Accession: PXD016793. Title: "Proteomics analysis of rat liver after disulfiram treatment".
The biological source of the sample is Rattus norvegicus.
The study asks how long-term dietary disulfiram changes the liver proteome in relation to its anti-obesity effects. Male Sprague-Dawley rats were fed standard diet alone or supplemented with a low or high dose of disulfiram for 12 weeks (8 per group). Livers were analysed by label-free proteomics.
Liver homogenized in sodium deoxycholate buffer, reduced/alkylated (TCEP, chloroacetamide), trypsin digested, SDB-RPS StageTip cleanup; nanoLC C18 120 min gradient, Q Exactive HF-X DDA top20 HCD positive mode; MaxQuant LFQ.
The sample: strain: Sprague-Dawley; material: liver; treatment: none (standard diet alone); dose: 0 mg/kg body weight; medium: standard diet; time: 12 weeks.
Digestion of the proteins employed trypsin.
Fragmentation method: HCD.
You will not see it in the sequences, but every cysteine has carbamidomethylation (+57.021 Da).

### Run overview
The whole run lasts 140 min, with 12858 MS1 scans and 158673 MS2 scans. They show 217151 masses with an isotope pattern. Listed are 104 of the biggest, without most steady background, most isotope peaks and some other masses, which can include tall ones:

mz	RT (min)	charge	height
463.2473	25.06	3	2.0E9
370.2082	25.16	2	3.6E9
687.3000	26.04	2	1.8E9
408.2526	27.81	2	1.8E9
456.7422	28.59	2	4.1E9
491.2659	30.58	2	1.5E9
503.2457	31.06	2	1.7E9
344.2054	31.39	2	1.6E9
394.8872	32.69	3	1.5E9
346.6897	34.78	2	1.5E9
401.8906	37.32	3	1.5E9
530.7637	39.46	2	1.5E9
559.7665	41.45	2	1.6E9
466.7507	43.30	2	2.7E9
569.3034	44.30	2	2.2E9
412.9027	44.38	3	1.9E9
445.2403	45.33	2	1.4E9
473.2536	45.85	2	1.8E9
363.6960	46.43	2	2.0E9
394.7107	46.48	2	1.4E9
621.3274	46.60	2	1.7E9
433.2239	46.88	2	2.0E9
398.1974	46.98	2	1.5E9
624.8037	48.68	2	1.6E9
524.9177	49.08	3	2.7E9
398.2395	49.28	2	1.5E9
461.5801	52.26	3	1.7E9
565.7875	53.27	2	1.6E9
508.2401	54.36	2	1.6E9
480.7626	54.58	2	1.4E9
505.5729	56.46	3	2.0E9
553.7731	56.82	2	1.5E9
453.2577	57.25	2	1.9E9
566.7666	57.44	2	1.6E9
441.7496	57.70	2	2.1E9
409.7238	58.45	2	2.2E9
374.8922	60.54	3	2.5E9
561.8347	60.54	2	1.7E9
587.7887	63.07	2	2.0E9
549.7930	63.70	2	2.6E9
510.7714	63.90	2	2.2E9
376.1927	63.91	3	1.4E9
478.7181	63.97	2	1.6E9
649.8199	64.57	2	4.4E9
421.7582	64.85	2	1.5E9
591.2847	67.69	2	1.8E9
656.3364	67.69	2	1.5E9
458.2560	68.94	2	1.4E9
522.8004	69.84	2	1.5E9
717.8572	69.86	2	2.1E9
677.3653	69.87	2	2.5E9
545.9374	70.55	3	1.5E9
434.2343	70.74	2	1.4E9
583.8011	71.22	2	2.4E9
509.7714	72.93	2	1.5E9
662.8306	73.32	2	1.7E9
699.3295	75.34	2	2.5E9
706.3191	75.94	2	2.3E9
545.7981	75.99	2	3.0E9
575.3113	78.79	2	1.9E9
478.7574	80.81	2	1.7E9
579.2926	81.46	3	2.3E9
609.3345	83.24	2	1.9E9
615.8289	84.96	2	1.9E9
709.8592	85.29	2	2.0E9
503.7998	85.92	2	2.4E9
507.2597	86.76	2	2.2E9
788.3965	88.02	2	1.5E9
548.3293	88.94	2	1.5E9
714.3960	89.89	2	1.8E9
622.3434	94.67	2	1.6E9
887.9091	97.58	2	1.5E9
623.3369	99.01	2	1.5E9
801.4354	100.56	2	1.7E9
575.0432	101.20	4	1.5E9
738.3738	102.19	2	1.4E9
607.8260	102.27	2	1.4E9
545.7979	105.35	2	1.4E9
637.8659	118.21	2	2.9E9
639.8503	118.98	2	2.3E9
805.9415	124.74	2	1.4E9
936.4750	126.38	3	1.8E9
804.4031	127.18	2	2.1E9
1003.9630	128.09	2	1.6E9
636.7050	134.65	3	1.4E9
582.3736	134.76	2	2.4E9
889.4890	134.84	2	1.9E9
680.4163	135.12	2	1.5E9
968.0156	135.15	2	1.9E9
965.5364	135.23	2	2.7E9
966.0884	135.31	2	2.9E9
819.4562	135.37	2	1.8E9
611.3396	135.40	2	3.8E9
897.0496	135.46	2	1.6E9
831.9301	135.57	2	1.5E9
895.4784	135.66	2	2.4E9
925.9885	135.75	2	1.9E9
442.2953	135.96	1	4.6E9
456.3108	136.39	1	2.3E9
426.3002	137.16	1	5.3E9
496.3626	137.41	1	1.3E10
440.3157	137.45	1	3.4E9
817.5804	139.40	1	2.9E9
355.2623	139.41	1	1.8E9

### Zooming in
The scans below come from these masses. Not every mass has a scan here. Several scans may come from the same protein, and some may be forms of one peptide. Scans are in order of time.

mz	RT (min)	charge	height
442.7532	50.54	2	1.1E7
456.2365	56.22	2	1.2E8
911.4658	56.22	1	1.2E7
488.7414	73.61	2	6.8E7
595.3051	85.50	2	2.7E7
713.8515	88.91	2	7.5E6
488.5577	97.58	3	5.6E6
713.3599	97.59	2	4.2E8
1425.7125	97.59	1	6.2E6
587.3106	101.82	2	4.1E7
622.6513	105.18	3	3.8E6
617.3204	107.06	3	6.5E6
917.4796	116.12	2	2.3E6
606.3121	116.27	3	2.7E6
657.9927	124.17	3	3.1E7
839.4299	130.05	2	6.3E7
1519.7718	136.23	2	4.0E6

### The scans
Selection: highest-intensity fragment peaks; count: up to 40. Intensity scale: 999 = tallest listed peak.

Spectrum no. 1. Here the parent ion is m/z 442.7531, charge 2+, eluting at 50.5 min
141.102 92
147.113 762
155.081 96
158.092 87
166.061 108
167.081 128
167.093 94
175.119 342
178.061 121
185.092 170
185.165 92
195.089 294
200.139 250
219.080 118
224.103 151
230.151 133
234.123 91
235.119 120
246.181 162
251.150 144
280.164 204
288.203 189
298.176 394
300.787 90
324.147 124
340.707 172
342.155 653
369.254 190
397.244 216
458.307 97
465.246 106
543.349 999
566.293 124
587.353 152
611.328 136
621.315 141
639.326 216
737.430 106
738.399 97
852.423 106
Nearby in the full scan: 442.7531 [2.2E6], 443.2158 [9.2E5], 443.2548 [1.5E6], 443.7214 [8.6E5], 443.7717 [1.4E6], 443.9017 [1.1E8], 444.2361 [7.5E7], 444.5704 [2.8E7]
Peptide call: FGHPSLVK [99%]
From: Kynurenine--oxoglutarate transaminase 3 (Kyat3, Q58FK9)
Fragment ions: y1 (147.113), internal PS-18 (167.081), internal GH-28 (167.093), internal PS (185.092), internal GH (195.089), internal HP (235.119), y2 (246.181), internal PSL-18 (280.164), internal PSL (298.176), b3-18 (324.147), y6(2+) (340.707), b3 (342.155), internal PSLV (397.244), y5 (543.349), a6 (611.328), b6-18 (621.315), b6 (639.326), y7 (737.430), b7 (738.399)

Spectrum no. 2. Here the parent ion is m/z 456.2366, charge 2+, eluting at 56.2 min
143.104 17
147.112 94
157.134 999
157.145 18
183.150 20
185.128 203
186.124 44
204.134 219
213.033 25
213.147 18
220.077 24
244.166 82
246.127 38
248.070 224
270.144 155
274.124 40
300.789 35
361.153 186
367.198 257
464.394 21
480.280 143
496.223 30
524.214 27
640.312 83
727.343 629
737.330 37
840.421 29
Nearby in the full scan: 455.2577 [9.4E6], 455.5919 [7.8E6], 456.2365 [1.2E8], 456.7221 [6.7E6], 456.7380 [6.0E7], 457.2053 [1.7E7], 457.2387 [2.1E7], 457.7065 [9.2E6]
Peptide call: ALSCLYGK [99%]
From: Kynurenine--oxoglutarate transaminase 3 (Kyat3, Q58FK9)
Fragment ions: y1 (147.112), a2 (157.134), b2 (185.128), y2-18 (186.124), y2 (204.134), internal SC-28 (220.077), a3 (244.166), internal CL-28 (246.127), internal SC (248.070), internal CL (274.124), internal LSC (361.153), y3 (367.198), y4 (480.280), internal SCLY (524.214), y5 (640.312), y6 (727.343), y7 (840.421)

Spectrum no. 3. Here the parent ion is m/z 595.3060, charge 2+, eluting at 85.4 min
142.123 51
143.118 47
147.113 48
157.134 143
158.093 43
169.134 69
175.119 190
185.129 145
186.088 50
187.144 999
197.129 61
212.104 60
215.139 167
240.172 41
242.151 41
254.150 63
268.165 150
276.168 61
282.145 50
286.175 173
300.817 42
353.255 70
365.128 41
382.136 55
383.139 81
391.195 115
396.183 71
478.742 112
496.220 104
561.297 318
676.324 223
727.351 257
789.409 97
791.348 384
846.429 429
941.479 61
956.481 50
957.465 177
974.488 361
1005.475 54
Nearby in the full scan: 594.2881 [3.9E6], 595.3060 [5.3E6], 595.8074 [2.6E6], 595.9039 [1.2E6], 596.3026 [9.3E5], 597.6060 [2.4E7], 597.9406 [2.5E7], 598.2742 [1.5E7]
Peptide call: IATLPGM[Oxidation]WER [90%]
From: a variant or close relative of Kynurenine--oxoglutarate transaminase 3 (Kyat3, Q58FK9)
Fragment ions: a2 (157.134), y1-17 (158.093), y1 (175.119), b2 (185.129), b3-18 (268.165), b3 (286.175), y6(2+) (396.183), y6-64 (727.351), y6 (791.348), y8-64 (941.479), y8 (1005.475)

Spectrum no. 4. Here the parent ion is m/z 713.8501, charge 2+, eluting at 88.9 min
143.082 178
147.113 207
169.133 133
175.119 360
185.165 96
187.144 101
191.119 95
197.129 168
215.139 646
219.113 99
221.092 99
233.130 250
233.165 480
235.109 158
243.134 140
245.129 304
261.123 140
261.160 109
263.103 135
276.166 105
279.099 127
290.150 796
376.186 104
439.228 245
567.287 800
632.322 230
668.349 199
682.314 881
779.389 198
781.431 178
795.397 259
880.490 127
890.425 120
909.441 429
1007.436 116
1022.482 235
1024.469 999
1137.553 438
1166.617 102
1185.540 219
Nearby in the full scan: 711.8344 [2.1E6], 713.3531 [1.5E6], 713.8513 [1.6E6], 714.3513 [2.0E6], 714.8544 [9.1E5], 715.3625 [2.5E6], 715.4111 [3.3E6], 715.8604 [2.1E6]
Peptide call: AAFIDNLN[Deamidated]QYTR [98%]
From: Kynurenine--oxoglutarate transaminase 3 (Kyat3, Q58FK9)
Fragment ions: b2 (143.082), y1 (175.119), internal AF-28 (191.119), internal AF (219.113), internal FI-28 (233.165), internal FI (261.160), y2 (276.166), b3 (290.150), internal FID (376.186), y3 (439.228), y4 (567.287), y5 (682.314), y6 (795.397), y7 (909.441), y8-17 (1007.436), y8 (1024.469), y9 (1137.553)

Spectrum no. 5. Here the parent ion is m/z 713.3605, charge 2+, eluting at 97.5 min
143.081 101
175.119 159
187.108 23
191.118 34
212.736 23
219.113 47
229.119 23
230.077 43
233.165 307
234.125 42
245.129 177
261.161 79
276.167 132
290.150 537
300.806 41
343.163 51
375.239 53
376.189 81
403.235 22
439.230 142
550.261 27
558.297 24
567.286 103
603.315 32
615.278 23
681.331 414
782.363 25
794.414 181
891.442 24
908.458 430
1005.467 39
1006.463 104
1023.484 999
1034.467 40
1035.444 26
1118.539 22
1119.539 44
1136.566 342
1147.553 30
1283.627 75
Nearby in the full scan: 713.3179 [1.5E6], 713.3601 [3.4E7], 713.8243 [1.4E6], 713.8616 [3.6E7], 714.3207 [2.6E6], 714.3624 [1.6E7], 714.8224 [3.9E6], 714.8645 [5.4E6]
Against scan 4, the neutral mass is about 0.98 Da lighter. The peaks in common include scan 4's b2, b3, y1, y2, y3 and y4. Moved by the same mass: that scan's y5 to 681.331, y6 to 794.414, y7 to 908.458, y8 to 1023.484, y9 to 1136.566.
Peptide call: AAFIDNLNQYTR [99%]
From: Kynurenine--oxoglutarate transaminase 3 (Kyat3, Q58FK9)
Fragment ions: b2 (143.081), y1 (175.119), internal AF-28 (191.118), internal AF (219.113), internal ID (229.119), internal DN (230.077), internal FI-28 (233.165), internal FI (261.161), y2 (276.167), b3 (290.150), internal IDN (343.163), a4 (375.239), internal FID (376.189), b4 (403.235), y3 (439.230), y4-17 (550.261), y4 (567.286), b6-17 (615.278), y5 (681.331), y6 (794.414), y7-17 (891.442), y7 (908.458), y8-18 (1005.467), y8-17 (1006.463), y8 (1023.484), y9-17 (1119.539), y9 (1136.566), y10 (1283.627)

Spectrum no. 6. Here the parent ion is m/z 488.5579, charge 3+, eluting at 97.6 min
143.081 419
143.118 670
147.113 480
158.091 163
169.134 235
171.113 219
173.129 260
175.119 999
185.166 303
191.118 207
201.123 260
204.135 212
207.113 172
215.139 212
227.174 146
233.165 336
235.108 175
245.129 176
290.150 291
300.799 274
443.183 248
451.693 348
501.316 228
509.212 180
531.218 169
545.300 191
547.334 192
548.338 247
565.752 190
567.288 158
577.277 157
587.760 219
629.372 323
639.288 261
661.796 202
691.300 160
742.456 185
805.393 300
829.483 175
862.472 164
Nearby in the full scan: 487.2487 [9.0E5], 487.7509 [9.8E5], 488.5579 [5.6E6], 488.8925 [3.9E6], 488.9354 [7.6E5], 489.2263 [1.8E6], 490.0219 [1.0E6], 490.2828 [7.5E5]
Peptide call: AAFIDNLNQYTR plus a calcium ion in place of two protons (+37.947 Da), site not determined [40%]
From: Kynurenine--oxoglutarate transaminase 3 (Kyat3, Q58FK9), if the peptide is right
Fragment ions: b2 (143.081), y1-17 (158.091), y1 (175.119), b3 (290.150), y8(2+) (531.218), y4 (567.288), y9(2+) (587.760)

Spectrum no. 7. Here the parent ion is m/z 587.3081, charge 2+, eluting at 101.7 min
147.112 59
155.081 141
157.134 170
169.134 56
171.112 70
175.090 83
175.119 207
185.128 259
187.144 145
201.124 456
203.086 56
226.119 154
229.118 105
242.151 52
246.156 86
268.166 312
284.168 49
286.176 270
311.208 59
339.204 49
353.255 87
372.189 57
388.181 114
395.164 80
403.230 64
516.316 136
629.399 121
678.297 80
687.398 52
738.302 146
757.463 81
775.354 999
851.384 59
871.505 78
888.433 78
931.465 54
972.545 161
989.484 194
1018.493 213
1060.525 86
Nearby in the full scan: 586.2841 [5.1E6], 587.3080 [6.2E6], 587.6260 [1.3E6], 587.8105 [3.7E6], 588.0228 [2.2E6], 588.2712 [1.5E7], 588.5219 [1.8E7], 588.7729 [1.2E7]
Compared with scan 3, this peptide measures about 16.00 Da lighter. The peaks in common include that scan's b2, b3 and y1. Moved by the same mass, divided by the ion's charge: scan 3's y6 to 775.354, y6(2+) to 388.181, y8 to 989.484.
Peptide call: IATLPGMWER [99%]
From: a variant or close relative of Kynurenine--oxoglutarate transaminase 3 (Kyat3, Q58FK9)
Fragment ions: internal PG (155.081), a2 (157.134), y1 (175.119), b2 (185.128), b3-18 (268.166), b3 (286.176), y6(2+) (388.181), y5 (678.297), y6 (775.354), y7 (888.433), y8 (989.484), y9 (1060.525)

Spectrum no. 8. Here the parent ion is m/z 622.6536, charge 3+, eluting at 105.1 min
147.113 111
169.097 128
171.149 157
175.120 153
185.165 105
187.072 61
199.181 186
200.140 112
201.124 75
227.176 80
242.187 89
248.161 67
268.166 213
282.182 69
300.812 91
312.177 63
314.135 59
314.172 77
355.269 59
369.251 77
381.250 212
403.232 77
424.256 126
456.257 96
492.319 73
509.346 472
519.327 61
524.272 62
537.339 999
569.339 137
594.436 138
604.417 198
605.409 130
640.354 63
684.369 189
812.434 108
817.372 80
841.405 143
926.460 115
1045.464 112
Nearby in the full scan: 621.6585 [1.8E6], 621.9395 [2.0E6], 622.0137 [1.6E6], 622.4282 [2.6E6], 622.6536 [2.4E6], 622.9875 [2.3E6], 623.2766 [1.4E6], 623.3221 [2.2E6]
Peptide call: RIEGLDQNVW[Dioxidation]VEFTK [90%]
From: Kynurenine--oxoglutarate transaminase 3 (Kyat3, Q58FK9)
Fragment ions: y1 (147.113), y2 (248.161), y5(2+) (312.177), b4 (456.257), y4 (524.272), b5 (569.339), b6 (684.369), b7 (812.434), y6 (841.405), b8 (926.460)

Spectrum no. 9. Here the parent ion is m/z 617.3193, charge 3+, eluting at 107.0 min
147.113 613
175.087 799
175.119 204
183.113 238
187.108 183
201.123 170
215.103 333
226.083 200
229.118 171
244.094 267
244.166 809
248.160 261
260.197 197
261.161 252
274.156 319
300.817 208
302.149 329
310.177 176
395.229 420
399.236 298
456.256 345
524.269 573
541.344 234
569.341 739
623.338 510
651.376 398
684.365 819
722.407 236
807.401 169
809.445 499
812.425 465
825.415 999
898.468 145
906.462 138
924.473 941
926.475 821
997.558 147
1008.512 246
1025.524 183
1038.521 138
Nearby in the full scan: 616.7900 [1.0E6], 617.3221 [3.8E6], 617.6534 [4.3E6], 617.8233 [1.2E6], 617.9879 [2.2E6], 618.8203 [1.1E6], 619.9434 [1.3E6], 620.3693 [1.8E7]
Compared with scan 8, the neutral mass is about 16.00 Da lighter. Shared peaks include that scan's b4, b5, b6, b7, b8, y1, y2 and y4. Moved by the same mass: scan 8's y6 to 825.415.
Peptide call: RIEGLDQNVW[Oxidation]VEFTK [90%]
From: Kynurenine--oxoglutarate transaminase 3 (Kyat3, Q58FK9)
Fragment ions: y1 (147.113), internal LD-28 (201.123), internal LD (229.118), internal DQ (244.094), y2 (248.160), internal VW[Oxidation]-28 (274.156), internal VW[Oxidation] (302.149), y3 (395.229), b3 (399.236), b4 (456.256), y4 (524.269), a5 (541.344), b5 (569.341), y5 (623.338), b6 (684.365), y6-18 (807.401), b7 (812.425), y6 (825.415), a8 (898.468), y7-18 (906.462), y7 (924.473), b8 (926.475), b9-17 (1008.512), b9 (1025.524), y8 (1038.521)

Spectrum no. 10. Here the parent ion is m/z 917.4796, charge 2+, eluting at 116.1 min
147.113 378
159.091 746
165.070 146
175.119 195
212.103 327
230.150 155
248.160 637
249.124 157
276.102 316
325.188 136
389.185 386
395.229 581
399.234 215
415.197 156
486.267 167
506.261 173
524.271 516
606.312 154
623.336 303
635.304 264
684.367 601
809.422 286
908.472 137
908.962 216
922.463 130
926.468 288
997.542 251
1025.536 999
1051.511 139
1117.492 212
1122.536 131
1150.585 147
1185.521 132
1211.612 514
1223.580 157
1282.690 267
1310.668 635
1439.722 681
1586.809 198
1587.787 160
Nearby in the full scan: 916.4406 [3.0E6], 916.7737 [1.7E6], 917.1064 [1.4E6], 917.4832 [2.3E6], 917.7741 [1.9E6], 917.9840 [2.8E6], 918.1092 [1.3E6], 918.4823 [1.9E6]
Compared with scan 9, the neutral mass is about 15.99 Da lighter. Recurring here: that scan's b6, b8, b9, y1, y2, y3, y4 and y5. Shifted by that mass: that scan's y6 to 809.422.
Peptide call: RIEGLDQNVWVEFTK [99%]
From: Kynurenine--oxoglutarate transaminase 3 (Kyat3, Q58FK9)
Fragment ions: y1 (147.113), W immonium (159.091), y2-18 (230.150), y2 (248.160), internal FT (249.124), y3 (395.229), b3 (399.234), internal WVE (415.197), y4-18 (506.261), y4 (524.271), b10(2+) (606.312), y5 (623.336), b6 (684.367), y6 (809.422), precursor-17(2+) (908.962), b8 (926.468), a9 (997.542), b9 (1025.536), y9 (1150.585), b10 (1211.612), b12 (1439.722), b13 (1586.809)

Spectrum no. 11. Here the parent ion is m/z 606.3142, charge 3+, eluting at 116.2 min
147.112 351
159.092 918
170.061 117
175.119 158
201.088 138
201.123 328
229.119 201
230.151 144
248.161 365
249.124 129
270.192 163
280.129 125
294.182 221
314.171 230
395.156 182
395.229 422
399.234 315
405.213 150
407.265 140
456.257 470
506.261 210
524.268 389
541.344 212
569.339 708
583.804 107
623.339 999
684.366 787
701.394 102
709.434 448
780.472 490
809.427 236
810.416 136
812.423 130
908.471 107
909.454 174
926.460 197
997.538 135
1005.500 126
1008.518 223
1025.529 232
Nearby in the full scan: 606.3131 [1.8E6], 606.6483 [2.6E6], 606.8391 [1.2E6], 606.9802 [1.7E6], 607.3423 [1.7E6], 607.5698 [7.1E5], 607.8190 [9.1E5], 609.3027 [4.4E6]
Compared with scan 10, this peptide measures about 17.02 Da lighter. The peaks in common include scan 10's b3, b6, y1, y2, y3, y4, y5 and y6. Shifted by that mass: that scan's b9 to 1008.518.
Peptide call: RIEGLDQN[Ammonia-loss]VWVEFTK [75%]
From: Kynurenine--oxoglutarate transaminase 3 (Kyat3, Q58FK9), if the peptide is right
Fragment ions: y1 (147.112), W immonium (159.092), internal LD-28 (201.123), internal LD (229.119), y2-18 (230.151), y2 (248.161), internal FT (249.124), b2 (270.192), y3 (395.229), b3 (399.234), y6(2+) (405.213), b4 (456.257), y4-18 (506.261), y4 (524.268), a5 (541.344), b5 (569.339), y5 (623.339), b6 (684.366), y6 (809.427), b7 (812.423), y8 (1005.500), b9 (1008.518)

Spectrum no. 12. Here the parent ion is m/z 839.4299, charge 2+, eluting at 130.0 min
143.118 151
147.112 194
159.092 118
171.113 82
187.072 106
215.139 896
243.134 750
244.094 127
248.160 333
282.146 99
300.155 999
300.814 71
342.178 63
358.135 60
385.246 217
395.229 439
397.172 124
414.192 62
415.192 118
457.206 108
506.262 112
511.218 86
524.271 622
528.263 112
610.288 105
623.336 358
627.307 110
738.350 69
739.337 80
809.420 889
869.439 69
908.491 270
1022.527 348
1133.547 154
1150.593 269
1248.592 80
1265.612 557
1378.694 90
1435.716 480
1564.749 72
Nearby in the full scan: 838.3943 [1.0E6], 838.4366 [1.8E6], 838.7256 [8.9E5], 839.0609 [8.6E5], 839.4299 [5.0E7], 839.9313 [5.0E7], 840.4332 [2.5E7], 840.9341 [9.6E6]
Compared with scan 10, this peptide measures about 156.10 Da lighter. The peaks in common include that scan's y1, y2, y3, y4, y5, y6 and y9. Shifted by that mass: scan 10's b3 to 243.134 (b2 here), b6 to 528.263 (b5 here), b9 to 869.439 (b8 here).
Peptide call: IEGLDQNVWVEFTK [99%]
From: Kynurenine--oxoglutarate transaminase 3 (Kyat3, Q58FK9)
Fragment ions: internal GL-28 (143.118), y1 (147.112), W immonium (159.092), internal GL (171.113), internal EG (187.072), a2 (215.139), b2 (243.134), internal DQ (244.094), y2 (248.160), b3-18 (282.146), b3 (300.155), internal QNV (342.178), internal DQN (358.135), y3 (395.229), internal DQNV (457.206), y4-18 (506.262), y4 (524.271), b5 (528.263), y5 (623.336), y6 (809.420), b8 (869.439), y7 (908.491), y8 (1022.527), y9-17 (1133.547), y9 (1150.593), y10-17 (1248.592), y10 (1265.612), y11 (1378.694), y12 (1435.716), y13 (1564.749)

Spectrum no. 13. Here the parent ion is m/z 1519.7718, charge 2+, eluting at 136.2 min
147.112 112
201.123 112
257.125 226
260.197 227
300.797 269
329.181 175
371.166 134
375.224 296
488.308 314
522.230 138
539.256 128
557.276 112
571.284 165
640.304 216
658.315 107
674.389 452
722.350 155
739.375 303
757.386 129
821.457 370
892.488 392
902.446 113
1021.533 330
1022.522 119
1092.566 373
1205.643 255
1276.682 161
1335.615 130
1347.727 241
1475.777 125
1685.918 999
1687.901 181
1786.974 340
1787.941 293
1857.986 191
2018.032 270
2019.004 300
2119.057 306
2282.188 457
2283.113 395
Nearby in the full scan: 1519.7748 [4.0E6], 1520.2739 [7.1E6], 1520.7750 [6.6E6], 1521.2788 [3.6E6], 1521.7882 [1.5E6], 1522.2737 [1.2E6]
Peptide call: TVQQNSVYTCATPLQAALAEAFWIDIK [99%]
From: a variant or close relative of Kynurenine--oxoglutarate transaminase 3 (Kyat3, Q58FK9)
Fragment ions: y1 (147.112), b2 (201.123), internal QQ (257.125), y2 (260.197), b3 (329.181), internal QQN (371.166), y3 (375.224), y4 (488.308), b5 (571.284), b6-18 (640.304), b6 (658.315), y5 (674.389), b7-18 (739.375), b7 (757.386), y6 (821.457), y7 (892.488), b8-18 (902.446), y8 (1021.533), y9 (1092.566), y10 (1205.643), y11 (1276.682), b12-18 (1335.615), y12 (1347.727), y13 (1475.777), y15 (1685.918), y16 (1786.974), y17 (1857.986), b19 (2018.032), y19 (2119.057), y20 (2282.188)

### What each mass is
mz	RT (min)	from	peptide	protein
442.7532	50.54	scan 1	FGHPSLVK	Kyat3
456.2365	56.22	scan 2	ALSCLYGK	Kyat3
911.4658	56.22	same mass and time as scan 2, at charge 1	ALSCLYGK	Kyat3
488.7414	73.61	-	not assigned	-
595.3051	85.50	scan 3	IATLPGM[Oxidation]WER	a variant or close relative of Kyat3
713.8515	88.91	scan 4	AAFIDNLN[Deamidated]QYTR	Kyat3
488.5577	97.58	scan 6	AAFIDNLNQYTR and a calcium ion in place of two protons (+37.947 Da), position not fixed by the fragments (only a guess)	Kyat3, if the peptide is right
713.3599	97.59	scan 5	AAFIDNLNQYTR	Kyat3
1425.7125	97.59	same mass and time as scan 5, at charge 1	AAFIDNLNQYTR	Kyat3
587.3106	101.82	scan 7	IATLPGMWER	a variant or close relative of Kyat3
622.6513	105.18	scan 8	RIEGLDQNVW[Dioxidation]VEFTK	Kyat3
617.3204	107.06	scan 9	RIEGLDQNVW[Oxidation]VEFTK	Kyat3
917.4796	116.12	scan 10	RIEGLDQNVWVEFTK	Kyat3
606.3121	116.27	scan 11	RIEGLDQN[Ammonia-loss]VWVEFTK (uncertain)	Kyat3, if the peptide is right
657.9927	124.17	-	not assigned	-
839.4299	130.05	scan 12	IEGLDQNVWVEFTK	Kyat3
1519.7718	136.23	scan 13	TVQQNSVYTCATPLQAALAEAFWIDIK	a variant or close relative of Kyat3

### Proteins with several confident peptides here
- Scans 1, 2, 3, 4, 5, 7, 8, 9, 10, 12 and 13: 7 peptides of Kynurenine--oxoglutarate transaminase 3 (Kyat3, Q58FK9) or of its close relatives. Scans 6 and 11 may belong here too.